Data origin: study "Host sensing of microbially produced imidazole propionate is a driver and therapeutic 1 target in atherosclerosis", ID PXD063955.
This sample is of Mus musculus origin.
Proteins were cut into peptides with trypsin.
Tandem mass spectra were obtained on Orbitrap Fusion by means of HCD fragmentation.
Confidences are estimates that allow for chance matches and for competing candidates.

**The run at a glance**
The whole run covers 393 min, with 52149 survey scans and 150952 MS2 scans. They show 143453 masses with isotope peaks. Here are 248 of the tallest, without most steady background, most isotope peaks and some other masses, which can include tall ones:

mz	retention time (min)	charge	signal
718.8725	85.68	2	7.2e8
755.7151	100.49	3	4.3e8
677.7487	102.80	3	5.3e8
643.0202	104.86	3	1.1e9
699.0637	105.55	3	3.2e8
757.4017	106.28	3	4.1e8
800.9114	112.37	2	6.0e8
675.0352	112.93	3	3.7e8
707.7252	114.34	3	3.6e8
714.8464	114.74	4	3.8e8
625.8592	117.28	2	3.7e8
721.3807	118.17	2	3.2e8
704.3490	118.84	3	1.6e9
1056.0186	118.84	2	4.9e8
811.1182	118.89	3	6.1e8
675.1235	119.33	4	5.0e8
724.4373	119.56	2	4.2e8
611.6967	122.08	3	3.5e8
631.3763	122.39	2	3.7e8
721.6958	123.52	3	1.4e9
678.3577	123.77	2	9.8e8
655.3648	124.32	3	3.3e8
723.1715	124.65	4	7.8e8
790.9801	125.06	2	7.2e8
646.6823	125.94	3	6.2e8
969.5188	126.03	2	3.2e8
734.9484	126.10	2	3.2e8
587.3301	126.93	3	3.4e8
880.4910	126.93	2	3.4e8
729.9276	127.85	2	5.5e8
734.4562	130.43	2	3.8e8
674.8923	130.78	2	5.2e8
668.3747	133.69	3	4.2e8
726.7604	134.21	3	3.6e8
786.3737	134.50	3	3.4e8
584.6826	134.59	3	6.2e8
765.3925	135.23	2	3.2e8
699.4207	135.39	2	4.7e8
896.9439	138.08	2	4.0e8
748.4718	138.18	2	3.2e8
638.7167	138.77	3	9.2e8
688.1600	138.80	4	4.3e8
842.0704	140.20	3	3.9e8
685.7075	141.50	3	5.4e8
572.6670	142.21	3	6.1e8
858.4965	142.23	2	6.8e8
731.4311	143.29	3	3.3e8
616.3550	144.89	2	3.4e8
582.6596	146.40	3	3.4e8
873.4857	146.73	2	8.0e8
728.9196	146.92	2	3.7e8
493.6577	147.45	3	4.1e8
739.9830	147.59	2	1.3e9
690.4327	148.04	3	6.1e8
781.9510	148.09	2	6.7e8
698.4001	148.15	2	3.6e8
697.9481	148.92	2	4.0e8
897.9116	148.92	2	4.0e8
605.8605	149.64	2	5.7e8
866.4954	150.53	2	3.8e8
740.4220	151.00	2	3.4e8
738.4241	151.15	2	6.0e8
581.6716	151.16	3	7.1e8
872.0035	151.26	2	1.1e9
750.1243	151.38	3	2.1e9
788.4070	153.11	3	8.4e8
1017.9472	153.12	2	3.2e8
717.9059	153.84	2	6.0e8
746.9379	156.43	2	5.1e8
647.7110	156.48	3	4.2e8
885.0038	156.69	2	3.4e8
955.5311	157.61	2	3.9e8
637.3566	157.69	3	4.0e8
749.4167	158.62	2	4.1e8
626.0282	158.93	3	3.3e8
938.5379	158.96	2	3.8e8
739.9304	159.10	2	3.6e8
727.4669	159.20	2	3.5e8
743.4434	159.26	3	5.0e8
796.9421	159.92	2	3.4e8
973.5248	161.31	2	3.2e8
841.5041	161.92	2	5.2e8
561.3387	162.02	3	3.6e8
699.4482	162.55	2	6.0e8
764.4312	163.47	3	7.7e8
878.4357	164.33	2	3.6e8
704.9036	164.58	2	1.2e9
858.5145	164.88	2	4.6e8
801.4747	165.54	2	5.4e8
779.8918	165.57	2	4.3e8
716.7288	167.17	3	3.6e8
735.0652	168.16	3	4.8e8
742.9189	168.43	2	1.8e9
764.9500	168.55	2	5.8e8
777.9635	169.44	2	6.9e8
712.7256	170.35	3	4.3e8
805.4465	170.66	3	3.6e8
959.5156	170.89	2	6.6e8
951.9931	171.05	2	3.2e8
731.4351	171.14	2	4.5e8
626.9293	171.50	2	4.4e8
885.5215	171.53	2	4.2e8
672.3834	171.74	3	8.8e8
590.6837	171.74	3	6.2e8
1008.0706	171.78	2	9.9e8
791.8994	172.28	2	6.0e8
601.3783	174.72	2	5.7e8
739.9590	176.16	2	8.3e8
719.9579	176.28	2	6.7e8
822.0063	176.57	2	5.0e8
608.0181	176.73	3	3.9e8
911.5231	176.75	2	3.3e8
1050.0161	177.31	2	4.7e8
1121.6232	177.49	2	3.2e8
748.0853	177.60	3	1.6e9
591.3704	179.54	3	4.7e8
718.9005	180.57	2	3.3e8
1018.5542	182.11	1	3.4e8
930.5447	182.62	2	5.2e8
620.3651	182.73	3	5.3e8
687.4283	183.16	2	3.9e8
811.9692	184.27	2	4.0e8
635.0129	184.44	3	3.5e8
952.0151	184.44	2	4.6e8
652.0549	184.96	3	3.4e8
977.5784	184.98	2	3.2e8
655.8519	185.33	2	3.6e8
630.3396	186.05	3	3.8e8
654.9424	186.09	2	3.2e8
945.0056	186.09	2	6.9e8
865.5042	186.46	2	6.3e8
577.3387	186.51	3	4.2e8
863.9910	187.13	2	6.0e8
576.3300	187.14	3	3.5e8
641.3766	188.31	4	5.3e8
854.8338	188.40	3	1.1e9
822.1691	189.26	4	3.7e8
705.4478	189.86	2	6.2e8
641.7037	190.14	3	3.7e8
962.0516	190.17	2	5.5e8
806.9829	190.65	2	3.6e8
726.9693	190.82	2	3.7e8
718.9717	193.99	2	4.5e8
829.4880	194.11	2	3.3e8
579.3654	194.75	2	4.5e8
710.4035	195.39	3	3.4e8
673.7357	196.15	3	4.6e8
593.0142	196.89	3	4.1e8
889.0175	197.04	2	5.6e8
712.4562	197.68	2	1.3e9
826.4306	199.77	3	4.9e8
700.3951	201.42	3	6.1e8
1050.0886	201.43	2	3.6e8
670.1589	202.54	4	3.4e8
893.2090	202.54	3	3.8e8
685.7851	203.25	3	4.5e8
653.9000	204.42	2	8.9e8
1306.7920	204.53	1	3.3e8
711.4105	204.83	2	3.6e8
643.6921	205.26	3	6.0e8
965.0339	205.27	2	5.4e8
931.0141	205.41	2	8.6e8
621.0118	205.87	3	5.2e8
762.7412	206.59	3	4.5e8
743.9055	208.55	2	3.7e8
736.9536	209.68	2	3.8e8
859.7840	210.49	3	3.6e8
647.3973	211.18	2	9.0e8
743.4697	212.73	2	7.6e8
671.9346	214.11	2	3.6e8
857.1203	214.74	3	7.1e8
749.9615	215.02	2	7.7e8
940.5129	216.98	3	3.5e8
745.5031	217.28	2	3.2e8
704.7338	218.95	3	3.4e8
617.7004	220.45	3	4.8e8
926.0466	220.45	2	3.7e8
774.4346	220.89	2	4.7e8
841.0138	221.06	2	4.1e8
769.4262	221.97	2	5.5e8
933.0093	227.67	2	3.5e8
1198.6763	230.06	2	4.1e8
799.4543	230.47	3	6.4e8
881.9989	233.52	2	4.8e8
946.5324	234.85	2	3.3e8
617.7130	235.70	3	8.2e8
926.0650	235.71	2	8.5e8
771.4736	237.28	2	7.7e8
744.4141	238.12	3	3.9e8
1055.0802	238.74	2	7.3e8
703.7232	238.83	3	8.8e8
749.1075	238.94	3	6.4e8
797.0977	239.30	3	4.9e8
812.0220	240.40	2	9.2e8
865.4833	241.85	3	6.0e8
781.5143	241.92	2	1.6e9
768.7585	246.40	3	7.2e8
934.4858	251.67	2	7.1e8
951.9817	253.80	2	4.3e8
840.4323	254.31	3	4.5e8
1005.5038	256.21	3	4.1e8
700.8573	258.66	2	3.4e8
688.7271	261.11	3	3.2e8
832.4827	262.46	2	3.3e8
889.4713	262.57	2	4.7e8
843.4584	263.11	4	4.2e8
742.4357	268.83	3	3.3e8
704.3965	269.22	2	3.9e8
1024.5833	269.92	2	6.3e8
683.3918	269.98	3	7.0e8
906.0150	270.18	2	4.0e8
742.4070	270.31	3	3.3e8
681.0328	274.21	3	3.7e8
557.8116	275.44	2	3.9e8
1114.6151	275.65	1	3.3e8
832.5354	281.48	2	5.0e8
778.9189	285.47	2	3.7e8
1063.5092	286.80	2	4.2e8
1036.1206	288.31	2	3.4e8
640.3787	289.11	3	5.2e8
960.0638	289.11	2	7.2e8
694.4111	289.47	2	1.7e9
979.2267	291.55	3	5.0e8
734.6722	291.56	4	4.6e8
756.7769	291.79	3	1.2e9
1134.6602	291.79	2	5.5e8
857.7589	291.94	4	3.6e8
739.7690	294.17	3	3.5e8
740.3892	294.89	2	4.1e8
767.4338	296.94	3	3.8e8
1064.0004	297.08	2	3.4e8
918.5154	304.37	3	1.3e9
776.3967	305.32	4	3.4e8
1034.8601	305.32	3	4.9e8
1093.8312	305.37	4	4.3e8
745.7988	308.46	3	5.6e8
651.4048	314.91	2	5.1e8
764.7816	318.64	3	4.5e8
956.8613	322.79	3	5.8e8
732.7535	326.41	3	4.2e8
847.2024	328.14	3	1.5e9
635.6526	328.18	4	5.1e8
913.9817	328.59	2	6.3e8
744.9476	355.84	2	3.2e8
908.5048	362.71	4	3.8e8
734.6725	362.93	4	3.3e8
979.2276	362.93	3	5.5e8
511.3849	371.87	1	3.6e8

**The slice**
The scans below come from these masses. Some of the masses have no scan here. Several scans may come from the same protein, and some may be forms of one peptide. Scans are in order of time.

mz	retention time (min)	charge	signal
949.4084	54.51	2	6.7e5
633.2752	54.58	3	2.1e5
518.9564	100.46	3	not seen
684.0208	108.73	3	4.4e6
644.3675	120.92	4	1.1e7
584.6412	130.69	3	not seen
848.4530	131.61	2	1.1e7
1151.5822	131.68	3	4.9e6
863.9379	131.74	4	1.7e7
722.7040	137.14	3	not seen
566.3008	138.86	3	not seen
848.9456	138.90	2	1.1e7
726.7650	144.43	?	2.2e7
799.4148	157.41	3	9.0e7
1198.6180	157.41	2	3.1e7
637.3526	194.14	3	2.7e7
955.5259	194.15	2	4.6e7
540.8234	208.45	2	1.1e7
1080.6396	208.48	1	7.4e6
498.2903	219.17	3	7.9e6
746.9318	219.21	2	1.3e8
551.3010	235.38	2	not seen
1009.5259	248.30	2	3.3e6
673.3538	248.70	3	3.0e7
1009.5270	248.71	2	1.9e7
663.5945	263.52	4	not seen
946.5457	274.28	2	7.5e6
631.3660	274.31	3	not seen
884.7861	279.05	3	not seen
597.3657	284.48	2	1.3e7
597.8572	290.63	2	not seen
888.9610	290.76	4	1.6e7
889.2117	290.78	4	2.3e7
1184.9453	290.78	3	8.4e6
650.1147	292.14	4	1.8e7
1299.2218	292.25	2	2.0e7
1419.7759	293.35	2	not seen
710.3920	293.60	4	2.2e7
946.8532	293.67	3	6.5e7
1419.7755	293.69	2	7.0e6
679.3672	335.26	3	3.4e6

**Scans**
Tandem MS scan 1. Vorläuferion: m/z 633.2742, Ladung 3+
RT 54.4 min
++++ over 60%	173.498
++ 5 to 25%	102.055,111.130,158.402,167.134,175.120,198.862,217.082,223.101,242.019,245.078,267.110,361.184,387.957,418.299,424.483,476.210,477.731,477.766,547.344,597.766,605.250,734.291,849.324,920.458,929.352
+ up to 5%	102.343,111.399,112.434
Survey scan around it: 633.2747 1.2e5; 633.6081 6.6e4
Interpretation: [TMTpro]-LEEEDEDEEDGER
Assignment confidence: 99%
Source protein: Calpain-2 catalytic subunit (Capn2, O08529)
Fragment matches:
102.06	imm E
849.32	y_7+
547.34	b_2+
361.18	y_3+
605.25	y_5+
920.46	b_5+
734.29	y_6+
418.30	b_1+
476.21	y_4+
175.12	y_1+

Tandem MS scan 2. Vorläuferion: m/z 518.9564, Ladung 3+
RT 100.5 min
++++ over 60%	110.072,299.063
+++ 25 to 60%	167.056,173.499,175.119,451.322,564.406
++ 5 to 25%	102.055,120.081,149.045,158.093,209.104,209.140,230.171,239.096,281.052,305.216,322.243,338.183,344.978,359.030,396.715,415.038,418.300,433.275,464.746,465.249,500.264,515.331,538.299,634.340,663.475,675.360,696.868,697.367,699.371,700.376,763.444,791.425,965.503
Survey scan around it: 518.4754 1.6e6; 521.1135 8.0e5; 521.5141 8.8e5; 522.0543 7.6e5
Interpretation: [TMTpro]-ERSDTFINLR
Assignment confidence: 90%
Source protein: Calpain-2 catalytic subunit (Capn2, O08529)
Fragment matches:
175.12	y_1+
763.44	y_6+
305.22	tag ion
102.06	imm E
396.72	b_4++
120.08	imm F
965.50	y_8+
515.33	y_4+
158.09	y_1-NH3+
634.34	b_8++

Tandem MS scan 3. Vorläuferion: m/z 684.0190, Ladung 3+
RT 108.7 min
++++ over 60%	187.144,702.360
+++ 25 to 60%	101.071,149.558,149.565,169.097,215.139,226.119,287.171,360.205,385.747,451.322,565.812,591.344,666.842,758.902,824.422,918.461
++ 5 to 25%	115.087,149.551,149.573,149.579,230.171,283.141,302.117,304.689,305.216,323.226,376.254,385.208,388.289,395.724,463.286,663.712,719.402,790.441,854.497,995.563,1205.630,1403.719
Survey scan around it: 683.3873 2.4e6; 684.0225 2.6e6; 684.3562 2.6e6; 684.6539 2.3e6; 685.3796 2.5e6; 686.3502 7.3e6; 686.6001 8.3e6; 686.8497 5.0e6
Interpretation: unidentified

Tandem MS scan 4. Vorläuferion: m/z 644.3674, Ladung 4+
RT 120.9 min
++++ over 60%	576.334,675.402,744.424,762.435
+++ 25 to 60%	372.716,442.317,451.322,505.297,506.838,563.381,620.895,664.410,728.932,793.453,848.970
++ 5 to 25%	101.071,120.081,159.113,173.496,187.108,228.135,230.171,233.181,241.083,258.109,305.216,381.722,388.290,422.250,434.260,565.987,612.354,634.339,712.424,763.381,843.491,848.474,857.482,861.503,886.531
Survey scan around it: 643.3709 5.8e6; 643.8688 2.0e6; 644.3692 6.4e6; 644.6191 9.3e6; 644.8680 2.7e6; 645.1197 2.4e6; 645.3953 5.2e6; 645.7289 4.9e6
Interpretation: [TMTpro]-EAAVSVQEESDLEK[TMTpro]K[TMTpro]
Assignment confidence: 99%
Source protein: Cytoplasmic dynein 1 intermediate chain 2 (Dync1i2, O88487)
Fragment matches:
576.33	b_3+
744.42	b_5-H2O+
762.44	b_5+
675.40	b_4+
664.41	y_6++
451.32	y_1+
793.45	y_8++
505.30	b_2+
728.93	y_7++
506.84	y_3++
442.32	y_2++
563.38	y_4++
848.97	y_9-NH3++
620.90	y_5++
843.49	b_6-H2O+
857.48	y_9++
861.50	b_6+
434.26	b_1+
258.11	internal-QE
159.11	internal-VS-CO
305.22	tag ion
187.11	internal-VS
228.14	internal-VQ
848.47	y_9-H2O++
101.07	imm Q

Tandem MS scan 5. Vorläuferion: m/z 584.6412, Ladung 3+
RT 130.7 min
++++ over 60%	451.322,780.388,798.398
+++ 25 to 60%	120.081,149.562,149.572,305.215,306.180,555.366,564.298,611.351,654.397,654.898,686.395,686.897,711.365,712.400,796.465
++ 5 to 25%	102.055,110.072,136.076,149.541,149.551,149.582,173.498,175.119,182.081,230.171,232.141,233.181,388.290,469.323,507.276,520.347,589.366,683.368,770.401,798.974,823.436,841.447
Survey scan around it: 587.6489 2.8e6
Interpretation: [TMTpro]-SDGFSIETC[Carbamidomethyl]K[TMTpro]
Assignment confidence: 99%
Source protein: Calpain-2 catalytic subunit (Capn2, O08529)
Fragment matches:
451.32	y_1+
798.40	b_5+
780.39	b_5-H2O+
711.37	b_4+
611.35	y_2+
120.08	imm F
305.22	tag ion
564.30	b_3+
712.40	y_3+
306.18	y_2++
507.28	b_2+
770.40	a_5+
683.37	a_4+
823.44	y_4-H2O+
102.06	imm E
841.45	y_4+

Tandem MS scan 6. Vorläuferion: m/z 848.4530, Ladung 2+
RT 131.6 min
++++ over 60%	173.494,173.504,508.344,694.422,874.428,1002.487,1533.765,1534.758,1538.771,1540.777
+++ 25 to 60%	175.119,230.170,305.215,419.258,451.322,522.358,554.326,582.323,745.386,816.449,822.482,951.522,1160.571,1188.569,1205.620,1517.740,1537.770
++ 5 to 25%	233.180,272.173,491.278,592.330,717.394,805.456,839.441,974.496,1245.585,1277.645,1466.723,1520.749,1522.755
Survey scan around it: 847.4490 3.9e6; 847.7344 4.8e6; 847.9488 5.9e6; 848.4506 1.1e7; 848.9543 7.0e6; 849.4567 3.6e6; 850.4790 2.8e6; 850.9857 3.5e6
Interpretation: [TMTpro]-NYYEQWGK[TMTpro]
Assignment confidence: 99%
Source protein: Heterogeneous nuclear ribonucleoproteins A2/B1 (Hnrnpa2b1, O88569)
Fragment matches:
1002.49	b_5+
874.43	b_4+
508.34	y_2+
694.42	y_3+
451.32	y_1+
419.26	b_1+
582.32	b_2+
305.22	tag ion
745.39	b_3+
951.52	y_5+
822.48	y_4+
1160.57	a_6+
1188.57	b_6+
554.33	a_2+
717.39	a_3+
1277.65	y_7+
1245.59	b_7+
974.50	a_5+
805.46	y_4-NH3+

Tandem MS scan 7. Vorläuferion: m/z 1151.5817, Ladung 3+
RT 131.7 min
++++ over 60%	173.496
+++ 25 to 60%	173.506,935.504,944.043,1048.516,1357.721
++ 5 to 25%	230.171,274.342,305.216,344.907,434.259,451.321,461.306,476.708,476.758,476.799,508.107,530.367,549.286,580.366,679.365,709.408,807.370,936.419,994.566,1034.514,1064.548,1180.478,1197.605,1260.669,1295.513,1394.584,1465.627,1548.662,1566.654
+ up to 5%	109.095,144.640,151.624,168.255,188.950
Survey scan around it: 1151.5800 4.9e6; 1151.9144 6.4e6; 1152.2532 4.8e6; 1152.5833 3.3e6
Interpretation: [TMTpro]-EDEEEEDDVATPK[TMTpro]PPVEPEEEK[TMTpro]
Assignment confidence: 99%
Source protein: Cytoplasmic dynein 1 intermediate chain 2 (Dync1i2, O88487)
Fragment matches:
1357.72	y_9+
935.50	y_5+
1048.52	b_13++
944.04	y_11++
1295.51	b_8+
679.37	y_9++
530.37	internal-PK[TMTpro]
549.29	b_2+
305.22	tag ion
1260.67	y_8+
451.32	y_1+
1394.58	b_9+
1064.55	y_6+
936.42	b_5+
709.41	y_3+
1465.63	b_10+
580.37	y_2+
1548.66	b_11-H2O+
434.26	b_1+
807.37	b_4+
994.57	y_12++
1566.65	b_11+
1180.48	b_7+

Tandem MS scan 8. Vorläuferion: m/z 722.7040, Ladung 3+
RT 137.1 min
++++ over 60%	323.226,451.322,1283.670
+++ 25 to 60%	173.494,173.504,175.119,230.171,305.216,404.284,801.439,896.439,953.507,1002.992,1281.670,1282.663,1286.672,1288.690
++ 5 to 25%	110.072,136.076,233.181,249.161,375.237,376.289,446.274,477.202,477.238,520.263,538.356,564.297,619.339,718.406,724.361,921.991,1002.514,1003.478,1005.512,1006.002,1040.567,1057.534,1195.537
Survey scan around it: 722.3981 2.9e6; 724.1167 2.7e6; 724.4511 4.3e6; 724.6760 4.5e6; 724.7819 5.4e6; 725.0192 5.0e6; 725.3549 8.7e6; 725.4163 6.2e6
Interpretation: [TMTpro]-GQEVPRPQMDFSDLSR
Assignment confidence: 90%
Source protein: P2X purinoceptor 7 (P2rx7, Q9Z1M0)
Fragment matches:
175.12	y_1+
305.22	tag ion
896.44	b_13++
375.24	y_3+
724.36	y_6+
619.34	b_3+
1195.54	y_10+
718.41	b_4+
477.20	y_8-NH3++

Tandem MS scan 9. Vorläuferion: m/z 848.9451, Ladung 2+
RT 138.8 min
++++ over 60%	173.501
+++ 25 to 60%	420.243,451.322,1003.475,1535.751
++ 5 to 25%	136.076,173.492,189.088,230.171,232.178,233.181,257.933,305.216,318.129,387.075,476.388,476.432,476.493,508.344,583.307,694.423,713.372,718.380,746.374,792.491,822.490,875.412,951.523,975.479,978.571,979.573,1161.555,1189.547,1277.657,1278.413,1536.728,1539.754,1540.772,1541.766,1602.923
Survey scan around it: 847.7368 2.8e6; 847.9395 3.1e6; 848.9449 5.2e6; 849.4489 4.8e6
Against scan 6, this peptide measures about 0.98 Da heavier. The peaks in common include scan 6's y_1+, y_2+, y_3+, y_4+, y_5+ and y_7+. Moved by the same mass: that scan's b_1+ to 420.24, b_2+ to 583.31, b_3+ to 746.37, b_4+ to 875.41, b_5+ to 1003.48.
Interpretation: [TMTpro]-N[Deamidated]YYEQWGK[TMTpro]
Assignment confidence: 99%
Source protein: Heterogeneous nuclear ribonucleoproteins A2/B1 (Hnrnpa2b1, O88569)
Fragment matches:
1003.48	b_5+
451.32	y_1+
420.24	b_1+
694.42	y_3+
875.41	b_4+
508.34	y_2+
583.31	b_2+
305.22	tag ion
1161.56	a_6+
746.37	b_3+
1189.55	b_6+
951.52	y_5+
975.48	a_5+
136.08	imm Y
718.38	a_3+
822.49	y_4+
1277.66	y_7+

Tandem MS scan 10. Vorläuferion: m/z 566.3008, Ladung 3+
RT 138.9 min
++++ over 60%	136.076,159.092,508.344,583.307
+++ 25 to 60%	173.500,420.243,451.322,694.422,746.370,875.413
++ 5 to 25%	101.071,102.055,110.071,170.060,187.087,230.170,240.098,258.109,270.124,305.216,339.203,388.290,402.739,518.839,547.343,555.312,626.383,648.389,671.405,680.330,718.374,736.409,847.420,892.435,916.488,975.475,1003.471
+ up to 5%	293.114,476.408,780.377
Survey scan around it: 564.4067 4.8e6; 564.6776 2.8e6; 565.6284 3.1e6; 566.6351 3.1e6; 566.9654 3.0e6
Same neutral mass as scan 9, at another charge and at about the same time. Recurring here: scan 9's b_1+, b_2+, b_3+, b_4+, b_5+, y_1+, y_2+ and y_3+.
Interpretation: [TMTpro]-N[Deamidated]YYEQWGK[TMTpro]
Assignment confidence: 99%
Source protein: Heterogeneous nuclear ribonucleoproteins A2/B1 (Hnrnpa2b1, O88569)
Fragment matches:
508.34	y_2+
159.09	imm W
583.31	b_2+
136.08	imm Y
746.37	b_3+
451.32	y_1+
420.24	b_1+
875.41	b_4+
694.42	y_3+
1003.47	b_5+
102.06	imm E
718.37	a_3+
305.22	tag ion
555.31	a_2+
339.20	y_3-NH3++
240.10	internal-EQ-H2O
975.48	a_5+
101.07	imm Q
847.42	a_4+
258.11	internal-EQ
293.11	internal-YE

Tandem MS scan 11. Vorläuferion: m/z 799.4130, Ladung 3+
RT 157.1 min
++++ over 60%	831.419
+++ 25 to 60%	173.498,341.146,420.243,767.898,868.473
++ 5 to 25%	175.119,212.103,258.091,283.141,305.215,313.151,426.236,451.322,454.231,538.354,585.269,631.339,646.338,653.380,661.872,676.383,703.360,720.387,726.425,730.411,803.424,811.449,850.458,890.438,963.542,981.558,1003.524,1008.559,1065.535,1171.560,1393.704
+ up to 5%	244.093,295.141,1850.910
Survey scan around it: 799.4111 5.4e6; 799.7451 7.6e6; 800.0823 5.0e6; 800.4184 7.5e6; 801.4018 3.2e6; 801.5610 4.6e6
Interpretation: [TMTpro]-DPEGQPGGELMLGGTDSK[TMTpro]
Assignment confidence: 99%
Source protein: Cathepsin D (Ctsd, P18242)
Fragment matches:
831.42	b_5+
341.15	internal-PGGE
420.24	b_1+
868.47	y_6+
538.35	y_2+
451.32	y_1+
454.23	internal-PGGEL
646.34	b_3+
811.45	y_5+
981.56	y_7+
1171.56	b_9+
653.38	y_3+
212.10	internal-PGG
803.42	a_5+
703.36	b_4+
850.46	y_6-H2O+
585.27	internal-PGGELM
283.14	internal-GQP
305.22	tag ion
963.54	y_7-H2O+
244.09	internal-GGE

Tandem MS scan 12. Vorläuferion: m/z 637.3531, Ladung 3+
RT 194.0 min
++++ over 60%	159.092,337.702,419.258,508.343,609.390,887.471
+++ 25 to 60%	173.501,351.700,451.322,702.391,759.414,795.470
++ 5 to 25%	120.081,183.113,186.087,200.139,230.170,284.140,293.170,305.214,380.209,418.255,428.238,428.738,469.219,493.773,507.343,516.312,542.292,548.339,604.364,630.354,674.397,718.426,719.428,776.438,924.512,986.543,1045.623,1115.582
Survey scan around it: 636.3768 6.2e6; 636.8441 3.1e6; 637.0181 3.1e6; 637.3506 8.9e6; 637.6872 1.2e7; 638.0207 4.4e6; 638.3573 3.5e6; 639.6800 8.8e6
Interpretation: [TMTpro]-NPWGQVEWTGK[TMTpro]
Assignment confidence: 99%
Source protein: Calpain-2 catalytic subunit (Capn2, O08529)
Fragment matches:
419.26	b_1+
508.34	y_2+
609.39	y_3+
887.47	b_5+
159.09	imm W
451.32	y_1+
759.41	b_4+
702.39	b_3+
795.47	y_4+
1115.58	b_7+
924.51	y_5+
186.09	internal-GQ
516.31	b_2+
986.54	b_6+
284.14	internal-PW
469.22	internal-PWGQ
674.40	a_3+
305.21	tag ion

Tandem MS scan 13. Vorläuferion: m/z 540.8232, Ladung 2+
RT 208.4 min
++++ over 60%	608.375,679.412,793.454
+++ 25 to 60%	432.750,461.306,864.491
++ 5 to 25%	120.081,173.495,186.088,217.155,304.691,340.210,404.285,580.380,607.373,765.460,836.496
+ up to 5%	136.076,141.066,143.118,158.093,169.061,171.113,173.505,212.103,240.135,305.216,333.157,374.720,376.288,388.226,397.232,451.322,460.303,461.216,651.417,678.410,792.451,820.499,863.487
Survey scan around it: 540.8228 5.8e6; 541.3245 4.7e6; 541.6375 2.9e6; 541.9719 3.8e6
Interpretation: [TMTpro]-VGFANAVV
Assignment confidence: 99%
Source protein: Cathepsin D (Ctsd, P18242)
Fragment matches:
608.38	b_3+
679.41	b_4+
793.45	b_5+
864.49	b_6+
461.31	b_2+
186.09	internal-AN
404.29	b_1+
120.08	imm F
580.38	a_3+
217.16	y_2+
836.50	a_6+
765.46	a_5+
651.42	a_4+
376.29	a_1+
143.12	internal-AV-CO
158.09	internal-AN-CO
305.22	tag ion
333.16	internal-FAN
171.11	internal-AV

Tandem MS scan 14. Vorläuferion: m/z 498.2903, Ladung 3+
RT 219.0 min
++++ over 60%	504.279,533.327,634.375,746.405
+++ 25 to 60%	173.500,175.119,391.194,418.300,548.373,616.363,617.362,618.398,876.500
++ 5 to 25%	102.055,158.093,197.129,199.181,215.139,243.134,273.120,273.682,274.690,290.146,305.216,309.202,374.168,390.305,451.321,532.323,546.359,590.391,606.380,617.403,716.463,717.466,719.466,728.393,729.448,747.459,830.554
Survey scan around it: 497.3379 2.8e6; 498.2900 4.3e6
Interpretation: [TMTpro]-IDTIEIITDR
Assignment confidence: 99%
Source protein: Heterogeneous nuclear ribonucleoproteins A2/B1 (Hnrnpa2b1, O88569)
Fragment matches:
634.38	b_3+
533.33	b_2+
504.28	y_4+
746.41	y_6+
175.12	y_1+
391.19	y_3+
617.36	y_5+
418.30	b_1+
876.50	b_5+
616.36	b_3-H2O+
747.46	b_4+
215.14	internal-TI
374.17	y_3-NH3+
390.31	a_1+
606.38	a_3+
102.06	imm E
273.12	y_2-NH3+
728.39	y_6-H2O+
158.09	y_1-NH3+
290.15	y_2+
243.13	internal-IE
305.22	tag ion
197.13	internal-TI-H2O
719.47	a_4+
729.45	b_4-H2O+

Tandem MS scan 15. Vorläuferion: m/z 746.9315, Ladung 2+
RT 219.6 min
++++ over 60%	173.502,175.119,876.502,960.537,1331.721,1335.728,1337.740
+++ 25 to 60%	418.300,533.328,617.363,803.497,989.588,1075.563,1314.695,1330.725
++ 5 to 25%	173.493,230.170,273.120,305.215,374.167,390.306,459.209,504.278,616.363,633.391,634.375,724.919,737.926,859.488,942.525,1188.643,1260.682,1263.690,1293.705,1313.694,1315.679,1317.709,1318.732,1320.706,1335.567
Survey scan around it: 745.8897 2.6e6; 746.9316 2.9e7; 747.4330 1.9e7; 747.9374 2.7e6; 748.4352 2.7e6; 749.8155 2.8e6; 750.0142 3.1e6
Same neutral mass as scan 14, at another charge. Shared peaks include scan 14's b_1+, b_2+, b_3+, b_5+, y_1+, y_4+ and y_5+.
Interpretation: [TMTpro]-IDTIEIITDR
Assignment confidence: 99%
Source protein: Heterogeneous nuclear ribonucleoproteins A2/B1 (Hnrnpa2b1, O88569)
Fragment matches:
175.12	y_1+
960.54	y_8+
876.50	b_5+
617.36	y_5+
1075.56	y_9+
989.59	b_6+
418.30	b_1+
533.33	b_2+
634.38	b_3+
305.22	tag ion
390.31	a_1+
737.93	p-H2O++
859.49	y_7+
273.12	y_2-NH3+
374.17	y_3-NH3+
942.53	y_8-H2O+
504.28	y_4+
459.21	internal-DTIE
616.36	b_3-H2O+

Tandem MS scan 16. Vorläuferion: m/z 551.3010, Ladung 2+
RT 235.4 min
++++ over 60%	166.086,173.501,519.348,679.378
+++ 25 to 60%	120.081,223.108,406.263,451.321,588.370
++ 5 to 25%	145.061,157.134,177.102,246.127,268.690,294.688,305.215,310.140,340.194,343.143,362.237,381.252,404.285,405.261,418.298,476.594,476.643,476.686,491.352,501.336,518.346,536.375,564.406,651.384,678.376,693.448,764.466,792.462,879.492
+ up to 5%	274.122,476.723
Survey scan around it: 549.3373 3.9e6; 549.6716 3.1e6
Interpretation: [TMTpro]-TIC[Carbamidomethyl]LSGF
Assignment confidence: 99%
Source protein: Cathepsin D (Ctsd, P18242)
Fragment matches:
519.35	b_2+
679.38	b_3+
166.09	y_1+
120.08	imm F
406.26	b_1+
223.11	y_2+
651.38	a_3+
792.46	b_4+
764.47	a_4+
491.35	a_2+
145.06	internal-SG
501.34	b_2-H2O+
879.49	b_5+
310.14	y_3+
305.22	tag ion
246.13	internal-IC[Carbamidomethyl]-CO
274.12	internal-IC[Carbamidomethyl]

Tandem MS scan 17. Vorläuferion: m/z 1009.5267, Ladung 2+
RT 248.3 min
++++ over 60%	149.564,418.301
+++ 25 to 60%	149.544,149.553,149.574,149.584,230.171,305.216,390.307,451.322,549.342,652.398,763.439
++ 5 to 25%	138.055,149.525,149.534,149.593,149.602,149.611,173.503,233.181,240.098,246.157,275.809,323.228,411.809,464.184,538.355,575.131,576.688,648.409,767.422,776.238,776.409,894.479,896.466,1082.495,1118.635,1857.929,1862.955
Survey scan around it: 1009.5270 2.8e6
Interpretation: [TMTpro]-IMVDMLDEDGSGK[TMTpro]
Assignment confidence: 98%
Source protein: Calpain-2 catalytic subunit (Capn2, O08529)
Fragment matches:
418.30	b_1+
305.22	tag ion
652.40	y_4+
763.44	b_4+
451.32	y_1+
549.34	b_2+
390.31	a_1+
894.48	b_5+
896.47	y_6+
648.41	b_3+
767.42	y_5+

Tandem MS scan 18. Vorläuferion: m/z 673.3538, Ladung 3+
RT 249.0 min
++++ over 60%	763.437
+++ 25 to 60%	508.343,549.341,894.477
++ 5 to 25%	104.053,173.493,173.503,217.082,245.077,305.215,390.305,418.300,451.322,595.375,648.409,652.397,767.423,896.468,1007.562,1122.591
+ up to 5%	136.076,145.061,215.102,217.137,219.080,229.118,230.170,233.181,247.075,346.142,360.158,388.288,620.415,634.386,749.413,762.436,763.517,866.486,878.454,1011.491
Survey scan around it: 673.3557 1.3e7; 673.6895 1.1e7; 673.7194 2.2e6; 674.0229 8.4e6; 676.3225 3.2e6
The same neutral mass as scan 17, in a different charge state. Shared peaks include that scan's b_2+, b_3+, b_4+, b_5+, y_1+, y_4+, y_5+ and y_6+.
Interpretation: [TMTpro]-IMVDMLDEDGSGK[TMTpro]
Assignment confidence: 99%
Source protein: Calpain-2 catalytic subunit (Capn2, O08529)
Fragment matches:
763.44	b_4+
894.48	b_5+
508.34	y_2+
549.34	b_2+
418.30	b_1+
652.40	y_4+
451.32	y_1+
104.05	imm M
648.41	b_3+
245.08	internal-DE
595.38	y_3+
767.42	y_5+
1007.56	b_6+
305.22	tag ion
1122.59	b_7+
217.08	internal-DE-CO
390.31	a_1+
896.47	y_6+
229.12	internal-LD
634.39	y_4-H2O+
1011.49	y_7+
247.08	internal-DM
866.49	a_5+
215.10	internal-VD
749.41	y_5-H2O+
360.16	internal-DML
219.08	internal-DM-CO
620.42	a_3+
145.06	internal-GS
346.14	internal-MVD
878.45	y_6-H2O+

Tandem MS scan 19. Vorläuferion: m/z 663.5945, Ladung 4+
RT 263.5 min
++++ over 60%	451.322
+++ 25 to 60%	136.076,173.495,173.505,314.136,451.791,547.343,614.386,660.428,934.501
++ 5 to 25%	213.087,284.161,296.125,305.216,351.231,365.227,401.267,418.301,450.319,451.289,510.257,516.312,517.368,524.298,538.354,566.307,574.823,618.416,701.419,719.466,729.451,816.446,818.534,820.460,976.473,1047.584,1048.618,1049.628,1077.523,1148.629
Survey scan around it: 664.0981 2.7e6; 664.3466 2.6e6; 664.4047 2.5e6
Interpretation: [TMTpro]-LEIC[Carbamidomethyl]NLTPDTLTC[Carbamidomethyl]DSYK[TMTpro]
Assignment confidence: 99%
Source protein: Calpain-2 catalytic subunit (Capn2, O08529)
Fragment matches:
451.32	y_1+
547.34	b_2+
660.43	b_3+
934.50	b_5+
314.14	internal-TPD
136.08	imm Y
614.39	y_2+
213.09	internal-PD
820.46	b_4+
418.30	b_1+
816.45	y_4+
296.13	internal-TPD-H2O
976.47	y_5+
1077.52	y_6+
701.42	y_3+
1047.58	b_6+
1148.63	b_7+
305.22	tag ion

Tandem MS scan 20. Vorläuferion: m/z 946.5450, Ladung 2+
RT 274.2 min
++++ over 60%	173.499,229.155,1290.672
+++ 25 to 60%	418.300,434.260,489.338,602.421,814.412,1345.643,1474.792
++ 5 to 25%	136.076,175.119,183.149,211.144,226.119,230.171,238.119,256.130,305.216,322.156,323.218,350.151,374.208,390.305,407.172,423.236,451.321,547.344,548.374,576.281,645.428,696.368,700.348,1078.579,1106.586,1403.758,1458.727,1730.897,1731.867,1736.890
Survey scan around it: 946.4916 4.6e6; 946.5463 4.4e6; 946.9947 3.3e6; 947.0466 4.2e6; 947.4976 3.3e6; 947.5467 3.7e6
Interpretation: [TMTpro]-LALPSPALEYTLGSR
Assignment confidence: 90%
Source protein: Interferon regulatory factor 2-binding protein 1 (Irf2bp1, Q8R3Y8)
Fragment matches:
1290.67	y_12+
489.34	b_2+
1474.79	y_14+
602.42	b_3+
418.30	b_1+
136.08	imm Y
305.22	tag ion
175.12	y_1+
696.37	y_6+
238.12	internal-SPA-H2O
1403.76	y_13+
390.31	a_1+
1106.59	y_10+
256.13	internal-SPA

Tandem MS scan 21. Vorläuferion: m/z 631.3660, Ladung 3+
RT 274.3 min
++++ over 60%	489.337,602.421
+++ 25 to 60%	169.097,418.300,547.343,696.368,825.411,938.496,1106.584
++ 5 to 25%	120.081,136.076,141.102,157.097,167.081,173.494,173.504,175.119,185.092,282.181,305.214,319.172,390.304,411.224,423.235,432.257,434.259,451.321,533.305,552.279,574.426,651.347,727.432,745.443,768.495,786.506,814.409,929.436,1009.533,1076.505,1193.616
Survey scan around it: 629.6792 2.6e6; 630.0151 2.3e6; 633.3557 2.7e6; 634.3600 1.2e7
The same neutral mass as scan 20, at another charge and at about the same time. Shared peaks include that scan's b_1+, b_2+, b_3+, y_1+, y_6+ and y_10+.
Interpretation: [TMTpro]-LALPSPALEYTLGSR
Assignment confidence: 99%
Source protein: Interferon regulatory factor 2-binding protein 1 (Irf2bp1, Q8R3Y8)
Fragment matches:
602.42	b_3+
489.34	b_2+
825.41	y_7+
696.37	y_6+
938.50	y_8+
418.30	b_1+
169.10	internal-PA
1106.58	y_10+
1009.53	y_9+
786.51	b_5+
768.50	b_5-H2O+
175.12	y_1+
533.31	y_5+
136.08	imm Y
141.10	internal-PA-CO
574.43	a_3+
432.26	y_4+
319.17	y_3+
390.30	a_1+
282.18	internal-ALP
167.08	internal-PS-H2O
305.21	tag ion
1193.62	y_11+
157.10	internal-PS-CO
411.22	internal-PALE
185.09	internal-PS

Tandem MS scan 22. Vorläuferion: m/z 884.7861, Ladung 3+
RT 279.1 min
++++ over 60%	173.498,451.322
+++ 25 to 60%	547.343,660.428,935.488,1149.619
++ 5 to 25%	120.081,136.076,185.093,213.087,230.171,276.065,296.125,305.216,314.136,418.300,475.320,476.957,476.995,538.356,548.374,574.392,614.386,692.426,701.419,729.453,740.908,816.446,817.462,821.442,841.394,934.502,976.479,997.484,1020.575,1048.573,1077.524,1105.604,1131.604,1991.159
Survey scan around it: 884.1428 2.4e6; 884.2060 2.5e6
Against scan 19, this peptide measures about 0.99 Da heavier. The peaks in common include that scan's b_2+, b_3+, y_1+, y_2+, y_3+, y_4+, y_5+ and y_6+. Shifted by that mass: scan 19's b_5+ to 935.49, b_6+ to 1048.57, b_7+ to 1149.62.
Interpretation: [TMTpro]-LEIC[Carbamidomethyl]N[Deamidated]LTPDTLTC[Carbamidomethyl]DSYK[TMTpro]
Assignment confidence: 98%
Source protein: Calpain-2 catalytic subunit (Capn2, O08529)
Fragment matches:
451.32	y_1+
935.49	b_5+
547.34	b_2+
660.43	b_3+
1149.62	b_7+
701.42	y_3+
296.13	internal-TPD-H2O
418.30	b_1+
976.48	y_5+
1077.52	y_6+
1048.57	b_6+
305.22	tag ion
213.09	internal-PD
816.45	y_4+
614.39	y_2+
314.14	internal-TPD
276.07	internal-C[Carbamidomethyl]N[Deamidated]
136.08	imm Y
1131.60	b_7-H2O+
1020.58	a_6+
185.09	internal-PD-CO

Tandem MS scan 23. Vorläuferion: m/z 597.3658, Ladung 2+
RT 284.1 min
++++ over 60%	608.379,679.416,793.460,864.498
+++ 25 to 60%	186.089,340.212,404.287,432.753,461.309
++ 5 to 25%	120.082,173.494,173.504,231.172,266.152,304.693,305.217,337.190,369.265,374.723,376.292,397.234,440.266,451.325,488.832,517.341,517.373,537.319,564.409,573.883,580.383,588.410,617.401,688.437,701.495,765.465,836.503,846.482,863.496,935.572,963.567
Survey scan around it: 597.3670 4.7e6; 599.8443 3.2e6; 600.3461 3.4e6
Against scan 13, the neutral mass is about 113.09 Da heavier. Recurring here: scan 13's b_1+, b_2+, b_3+, b_4+, b_5+ and b_6+.
Interpretation: [TMTpro]-VGFANAVVL
Assignment confidence: 99%
Source protein: Cathepsin D (Ctsd, P18242)
Fragment matches:
608.38	b_3+
864.50	b_6+
793.46	b_5+
679.42	b_4+
186.09	internal-AN
404.29	b_1+
461.31	b_2+
120.08	imm F
963.57	b_7+
231.17	y_2+
836.50	a_6+
765.47	a_5+
376.29	a_1+
935.57	a_7+
305.22	tag ion
846.48	b_6-H2O+
580.38	a_3+

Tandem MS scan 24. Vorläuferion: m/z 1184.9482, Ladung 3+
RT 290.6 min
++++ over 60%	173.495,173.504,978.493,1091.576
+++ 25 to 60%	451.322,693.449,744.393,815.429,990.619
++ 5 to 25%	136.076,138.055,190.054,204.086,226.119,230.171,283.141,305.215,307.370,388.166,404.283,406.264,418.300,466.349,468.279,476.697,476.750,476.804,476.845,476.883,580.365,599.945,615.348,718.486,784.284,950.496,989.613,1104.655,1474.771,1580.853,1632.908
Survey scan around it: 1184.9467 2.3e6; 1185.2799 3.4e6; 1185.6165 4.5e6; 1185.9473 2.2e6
Interpretation: [TMTpro]-YFEAYLPQGTASSSNPSAC[Carbamidomethyl]LNPTVLEK[TMTpro]
Assignment confidence: 99%
Source protein: 5-hydroxymethyl-dUMP N-hydrolase (Dnph1, Q80VJ3)
Fragment matches:
1091.58	b_6+
978.49	b_5+
990.62	y_6+
693.45	y_3+
815.43	b_4+
451.32	y_1+
744.39	b_3+
580.37	y_2+
950.50	a_5+
1104.66	y_7+
283.14	internal-PQG
615.35	b_2+
1632.91	y_12+
305.22	tag ion
388.17	internal-C[Carbamidomethyl]LN
468.28	b_1+
1474.77	b_10+
226.12	internal-PQ
136.08	imm Y

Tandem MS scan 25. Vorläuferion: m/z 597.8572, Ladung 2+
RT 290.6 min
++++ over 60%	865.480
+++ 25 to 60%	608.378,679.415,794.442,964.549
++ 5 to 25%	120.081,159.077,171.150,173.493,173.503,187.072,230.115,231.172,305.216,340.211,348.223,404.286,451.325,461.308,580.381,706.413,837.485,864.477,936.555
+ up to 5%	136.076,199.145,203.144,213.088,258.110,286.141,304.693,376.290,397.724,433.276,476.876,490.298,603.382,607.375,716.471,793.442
Relative to scan 23, this peptide measures about 0.98 Da heavier. The peaks in common include that scan's b_1+, b_2+, b_3+, b_4+ and y_2+. Moved by the same mass: that scan's b_5+ to 794.44, b_6+ to 865.48, b_7+ to 964.55.
Interpretation: [TMTpro]-VGFAN[Deamidated]AVVL
Assignment confidence: 99%
Source protein: Cathepsin D (Ctsd, P18242)
Fragment matches:
865.48	b_6+
794.44	b_5+
608.38	b_3+
679.42	b_4+
964.55	b_7+
231.17	y_2+
404.29	b_1+
461.31	b_2+
837.49	a_6+
171.15	internal-VV-CO
187.07	internal-AN[Deamidated]
120.08	imm F
159.08	internal-AN[Deamidated]-CO
580.38	a_3+
936.56	a_7+
305.22	tag ion
199.15	internal-VV
376.29	a_1+
286.14	internal-N[Deamidated]AV
258.11	internal-AN[Deamidated]A

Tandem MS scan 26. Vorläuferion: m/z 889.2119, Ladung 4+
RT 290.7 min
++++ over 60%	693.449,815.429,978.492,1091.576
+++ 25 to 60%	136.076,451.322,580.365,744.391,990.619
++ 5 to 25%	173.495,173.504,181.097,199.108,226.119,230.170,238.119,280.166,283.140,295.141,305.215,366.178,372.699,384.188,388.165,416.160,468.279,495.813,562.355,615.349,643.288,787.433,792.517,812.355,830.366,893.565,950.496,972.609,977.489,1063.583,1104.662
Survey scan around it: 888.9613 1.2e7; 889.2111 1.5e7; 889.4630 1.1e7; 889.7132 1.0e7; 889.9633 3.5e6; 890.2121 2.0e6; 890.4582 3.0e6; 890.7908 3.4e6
Interpretation: [TMTpro]-YFEAYLPQGTASSSNPSAC[Carbamidomethyl]LNPTVLEK[TMTpro] via the M+1 peak
Assignment confidence: 95%
Source protein: 5-hydroxymethyl-dUMP N-hydrolase (Dnph1, Q80VJ3)
Fragment matches:
978.49	b_5+
1091.58	b_6+
815.43	b_4+
693.45	y_3+
990.62	y_6+
451.32	y_1+
580.37	y_2+
744.39	b_3+
136.08	imm Y
792.52	y_4+
226.12	internal-PQ
468.28	b_1+
950.50	a_5+
643.29	internal-PSAC[Carbamidomethyl]LN
615.35	b_2+
283.14	internal-PQG
181.10	internal-PT-H2O
388.17	internal-C[Carbamidomethyl]LN
495.81	y_6++
893.57	y_5+
1104.66	y_7+
416.16	internal-PSAC[Carbamidomethyl]
199.11	internal-PT
1063.58	a_6+
384.19	internal-PQGT
305.22	tag ion
972.61	y_6-H2O+
787.43	a_4+
562.36	y_2-H2O+

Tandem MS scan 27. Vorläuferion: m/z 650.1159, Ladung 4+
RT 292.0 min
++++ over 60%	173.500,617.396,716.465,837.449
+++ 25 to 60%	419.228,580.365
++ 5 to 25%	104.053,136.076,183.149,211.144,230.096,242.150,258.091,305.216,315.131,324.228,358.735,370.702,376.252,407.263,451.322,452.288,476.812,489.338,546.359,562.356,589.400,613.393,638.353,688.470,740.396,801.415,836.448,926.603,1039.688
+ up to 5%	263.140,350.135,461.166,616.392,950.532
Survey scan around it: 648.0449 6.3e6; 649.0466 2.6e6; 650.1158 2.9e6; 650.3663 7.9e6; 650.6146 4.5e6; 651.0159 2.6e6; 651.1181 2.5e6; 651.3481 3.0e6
Interpretation: [TMTpro]-AIGAVPLIQGEYMIPC[Carbamidomethyl]EK[TMTpro]
Assignment confidence: 99%
Source protein: Cathepsin D (Ctsd, P18242)
Fragment matches:
716.47	b_5+
617.40	b_4+
837.45	y_4+
419.23	y_4++
580.37	y_2+
740.40	y_3+
546.36	b_3+
451.32	y_1+
211.14	internal-PL
136.08	imm Y
926.60	b_7+
376.25	b_1+
370.70	y_3++
258.09	internal-PC[Carbamidomethyl]
315.13	internal-QGE
638.35	internal-PLIQGE
1039.69	b_8+
452.29	internal-PLIQ
183.15	internal-PL-CO
230.10	internal-PC[Carbamidomethyl]-CO
688.47	a_5+
324.23	internal-PLI
489.34	b_2+
589.40	a_4+
242.15	internal-IQ
104.05	imm M
562.36	y_2-H2O+
305.22	tag ion
350.14	internal-GEY
950.53	y_5+

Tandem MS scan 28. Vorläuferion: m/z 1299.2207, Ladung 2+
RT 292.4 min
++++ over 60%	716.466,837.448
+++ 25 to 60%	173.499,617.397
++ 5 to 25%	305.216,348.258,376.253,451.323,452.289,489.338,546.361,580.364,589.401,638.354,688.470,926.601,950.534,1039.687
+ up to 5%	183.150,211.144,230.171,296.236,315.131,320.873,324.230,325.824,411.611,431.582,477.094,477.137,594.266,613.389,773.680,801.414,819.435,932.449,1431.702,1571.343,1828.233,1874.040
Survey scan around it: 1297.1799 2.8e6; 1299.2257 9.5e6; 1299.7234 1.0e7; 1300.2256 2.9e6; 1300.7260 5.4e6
The same neutral mass as scan 27, in a different charge state and at about the same time. Recurring here: scan 27's b_4+, b_5+, b_7+, b_8+, y_1+, y_2+, y_4+ and y_5+.
Interpretation: [TMTpro]-AIGAVPLIQGEYMIPC[Carbamidomethyl]EK[TMTpro]
Assignment confidence: 99%
Source protein: Cathepsin D (Ctsd, P18242)
Fragment matches:
837.45	y_4+
716.47	b_5+
617.40	b_4+
376.25	b_1+
546.36	b_3+
489.34	b_2+
451.32	y_1+
589.40	a_4+
926.60	b_7+
688.47	a_5+
305.22	tag ion
950.53	y_5+
1039.69	b_8+
638.35	internal-PLIQGE
348.26	a_1+
580.36	y_2+
452.29	internal-PLIQ
211.14	internal-PL
183.15	internal-PL-CO
819.44	y_4-H2O+
324.23	internal-PLI
315.13	internal-QGE

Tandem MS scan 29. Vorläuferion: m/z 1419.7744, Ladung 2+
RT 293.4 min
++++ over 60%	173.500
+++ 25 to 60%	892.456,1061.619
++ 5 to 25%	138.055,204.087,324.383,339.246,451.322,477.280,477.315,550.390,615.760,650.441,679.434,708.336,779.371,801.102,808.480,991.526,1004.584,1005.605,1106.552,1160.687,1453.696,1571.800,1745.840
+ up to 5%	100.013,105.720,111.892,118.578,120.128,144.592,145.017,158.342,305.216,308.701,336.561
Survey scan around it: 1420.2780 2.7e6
Interpretation: [TMTpro]-GGC[Carbamidomethyl]EAIVDTGTSLLVGPVEEVK[TMTpro]
Assignment confidence: 99%
Source protein: Cathepsin D (Ctsd, P18242)
Fragment matches:
1061.62	y_7+
892.46	b_6+
779.37	b_5+
1106.55	b_8+
451.32	y_1+
991.53	b_7+
679.43	y_3+
808.48	y_4+
550.39	y_2+
708.34	b_4+
1160.69	y_8+
305.22	tag ion

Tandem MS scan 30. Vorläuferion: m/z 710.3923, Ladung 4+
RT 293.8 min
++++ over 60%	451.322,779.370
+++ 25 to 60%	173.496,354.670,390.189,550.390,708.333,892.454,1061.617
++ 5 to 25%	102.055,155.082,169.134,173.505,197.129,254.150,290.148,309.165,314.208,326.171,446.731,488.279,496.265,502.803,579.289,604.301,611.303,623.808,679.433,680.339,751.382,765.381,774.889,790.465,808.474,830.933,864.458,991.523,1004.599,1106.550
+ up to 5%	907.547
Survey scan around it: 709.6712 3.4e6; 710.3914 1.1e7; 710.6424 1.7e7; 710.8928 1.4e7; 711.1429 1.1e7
Same neutral mass as scan 29, at another charge and at about the same time. The peaks in common include that scan's b_6+, b_7+, b_8+, y_1+, y_2+, y_3+, y_4+ and y_7+.
Interpretation: [TMTpro]-GGC[Carbamidomethyl]EAIVDTGTSLLVGPVEEVK[TMTpro]
Assignment confidence: 99%
Source protein: Cathepsin D (Ctsd, P18242)
Fragment matches:
779.37	b_5+
451.32	y_1+
892.45	b_6+
708.33	b_4+
1061.62	y_7+
550.39	y_2+
679.43	y_3+
808.47	y_4+
991.52	b_7+
1004.60	y_6+
1106.55	b_8+
169.13	internal-PV-CO
197.13	internal-PV
579.29	b_3+
155.08	internal-GP
680.34	a_4+
502.80	y_6++
102.06	imm E
864.46	a_6+
790.47	y_4-H2O+
254.15	internal-VGP
314.21	internal-SLL
326.17	internal-PVE
907.55	y_5+

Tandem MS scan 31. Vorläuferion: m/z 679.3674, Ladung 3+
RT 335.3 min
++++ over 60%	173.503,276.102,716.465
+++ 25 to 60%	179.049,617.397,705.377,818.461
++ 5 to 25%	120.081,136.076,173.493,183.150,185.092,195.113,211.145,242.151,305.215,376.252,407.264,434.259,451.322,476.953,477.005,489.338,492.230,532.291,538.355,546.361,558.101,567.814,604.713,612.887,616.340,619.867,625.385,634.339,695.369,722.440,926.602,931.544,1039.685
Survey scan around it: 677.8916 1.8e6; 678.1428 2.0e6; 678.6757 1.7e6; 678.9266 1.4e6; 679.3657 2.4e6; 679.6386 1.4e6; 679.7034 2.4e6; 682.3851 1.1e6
Relative to scan 28, the neutral mass is about 561.35 Da lighter. Shared peaks include scan 28's b_1+, b_2+, b_3+, b_4+, b_5+, b_7+ and b_8+. Shifted by that mass: that scan's y_4+ to 276.10 (y_2+ here).
Interpretation: [TMTpro]-AIGAVPLIQGEYMIPC[Carbamidomethyl]
Assignment confidence: 99%
Source protein: Cathepsin D (Ctsd, P18242)
Fragment matches:
276.10	y_2+
716.47	b_5+
617.40	b_4+
179.05	y_1+
926.60	b_7+
211.15	internal-PL
183.15	internal-PL-CO
376.25	b_1+
136.08	imm Y
1039.69	b_8+
546.36	b_3+
489.34	b_2+
242.15	internal-IQ
305.22	tag ion

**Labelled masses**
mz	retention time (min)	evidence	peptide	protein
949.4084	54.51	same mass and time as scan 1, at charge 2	[TMTpro]-LEEEDEDEEDGER	Capn2
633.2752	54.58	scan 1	[TMTpro]-LEEEDEDEEDGER	Capn2
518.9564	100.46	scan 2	[TMTpro]-ERSDTFINLR	Capn2
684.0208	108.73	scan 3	not assigned	-
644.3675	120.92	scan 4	[TMTpro]-EAAVSVQEESDLEK[TMTpro]K[TMTpro]	Dync1i2
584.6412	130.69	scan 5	[TMTpro]-SDGFSIETC[Carbamidomethyl]K[TMTpro]	Capn2
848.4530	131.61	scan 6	[TMTpro]-NYYEQWGK[TMTpro]	Hnrnpa2b1
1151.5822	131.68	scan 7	[TMTpro]-EDEEEEDDVATPK[TMTpro]PPVEPEEEK[TMTpro]	Dync1i2
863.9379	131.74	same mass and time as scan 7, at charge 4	[TMTpro]-EDEEEEDDVATPK[TMTpro]PPVEPEEEK[TMTpro]	Dync1i2
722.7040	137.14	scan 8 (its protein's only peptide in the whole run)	[TMTpro]-GQEVPRPQMDFSDLSR	P2rx7 (rests on one peptide)
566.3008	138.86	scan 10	[TMTpro]-N[Deamidated]YYEQWGK[TMTpro]	Hnrnpa2b1
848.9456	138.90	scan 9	[TMTpro]-N[Deamidated]YYEQWGK[TMTpro]	Hnrnpa2b1
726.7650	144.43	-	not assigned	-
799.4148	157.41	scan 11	[TMTpro]-DPEGQPGGELMLGGTDSK[TMTpro]	Ctsd
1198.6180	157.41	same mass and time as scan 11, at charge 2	[TMTpro]-DPEGQPGGELMLGGTDSK[TMTpro]	Ctsd
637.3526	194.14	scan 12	[TMTpro]-NPWGQVEWTGK[TMTpro]	Capn2
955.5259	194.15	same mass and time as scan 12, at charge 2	[TMTpro]-NPWGQVEWTGK[TMTpro]	Capn2
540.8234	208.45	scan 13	[TMTpro]-VGFANAVV	Ctsd
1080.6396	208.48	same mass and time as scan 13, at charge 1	[TMTpro]-VGFANAVV	Ctsd
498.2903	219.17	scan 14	[TMTpro]-IDTIEIITDR	Hnrnpa2b1
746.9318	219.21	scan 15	[TMTpro]-IDTIEIITDR	Hnrnpa2b1
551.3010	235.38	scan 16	[TMTpro]-TIC[Carbamidomethyl]LSGF	Ctsd
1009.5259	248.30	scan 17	[TMTpro]-IMVDMLDEDGSGK[TMTpro]	Capn2
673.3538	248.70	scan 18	[TMTpro]-IMVDMLDEDGSGK[TMTpro]	Capn2
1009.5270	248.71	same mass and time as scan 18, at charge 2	[TMTpro]-IMVDMLDEDGSGK[TMTpro]	Capn2
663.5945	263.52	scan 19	[TMTpro]-LEIC[Carbamidomethyl]NLTPDTLTC[Carbamidomethyl]DSYK[TMTpro]	Capn2
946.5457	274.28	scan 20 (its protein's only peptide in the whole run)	[TMTpro]-LALPSPALEYTLGSR	Irf2bp1 (rests on one peptide)
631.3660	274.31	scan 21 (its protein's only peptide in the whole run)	[TMTpro]-LALPSPALEYTLGSR	Irf2bp1 (rests on one peptide)
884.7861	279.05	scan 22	[TMTpro]-LEIC[Carbamidomethyl]N[Deamidated]LTPDTLTC[Carbamidomethyl]DSYK[TMTpro]	Capn2
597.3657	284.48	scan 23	[TMTpro]-VGFANAVVL	Ctsd
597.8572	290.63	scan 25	[TMTpro]-VGFAN[Deamidated]AVVL	Ctsd
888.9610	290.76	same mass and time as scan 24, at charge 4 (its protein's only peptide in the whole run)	[TMTpro]-YFEAYLPQGTASSSNPSAC[Carbamidomethyl]LNPTVLEK[TMTpro]	Dnph1 (rests on one peptide)
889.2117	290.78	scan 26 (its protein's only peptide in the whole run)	[TMTpro]-YFEAYLPQGTASSSNPSAC[Carbamidomethyl]LNPTVLEK[TMTpro] via the M+1 peak	Dnph1 (rests on one peptide)
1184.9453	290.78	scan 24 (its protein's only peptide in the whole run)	[TMTpro]-YFEAYLPQGTASSSNPSAC[Carbamidomethyl]LNPTVLEK[TMTpro]	Dnph1 (rests on one peptide)
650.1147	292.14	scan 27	[TMTpro]-AIGAVPLIQGEYMIPC[Carbamidomethyl]EK[TMTpro]	Ctsd
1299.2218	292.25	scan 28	[TMTpro]-AIGAVPLIQGEYMIPC[Carbamidomethyl]EK[TMTpro]	Ctsd
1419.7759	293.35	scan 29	[TMTpro]-GGC[Carbamidomethyl]EAIVDTGTSLLVGPVEEVK[TMTpro]	Ctsd
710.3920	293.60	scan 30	[TMTpro]-GGC[Carbamidomethyl]EAIVDTGTSLLVGPVEEVK[TMTpro]	Ctsd
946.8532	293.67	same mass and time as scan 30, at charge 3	[TMTpro]-GGC[Carbamidomethyl]EAIVDTGTSLLVGPVEEVK[TMTpro]	Ctsd
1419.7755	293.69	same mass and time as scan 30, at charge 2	[TMTpro]-GGC[Carbamidomethyl]EAIVDTGTSLLVGPVEEVK[TMTpro]	Ctsd
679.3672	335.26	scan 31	[TMTpro]-AIGAVPLIQGEYMIPC[Carbamidomethyl]	Ctsd

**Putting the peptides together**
- Scans 1, 2, 5, 12, 17, 18, 19 and 22: 6 peptides of Calpain-2 catalytic subunit (Capn2, O08529). These scans cover residues 286-296, 338-354, 391-403, 460-469 and 569-591 of its 700 residues.
- Scans 4 and 7: 2 peptides of Cytoplasmic dynein 1 intermediate chain 2 (Dync1i2, O88487). These scans cover residues 42-56 and 144-165 of its 612 residues.
- Scans 6, 9, 10, 14 and 15: 2 peptides of Heterogeneous nuclear ribonucleoproteins A2/B1 (Hnrnpa2b1, O88569). These scans cover residues 39-46 and 138-147 of its 353 residues.
- Scans 11, 13, 16, 23, 25, 27, 28, 29, 30 and 31: 7 peptides of Cathepsin D (Ctsd, P18242). These scans cover residues 234-251, 286-307, 312-329, 362-368 and 402-410 of its 410 residues.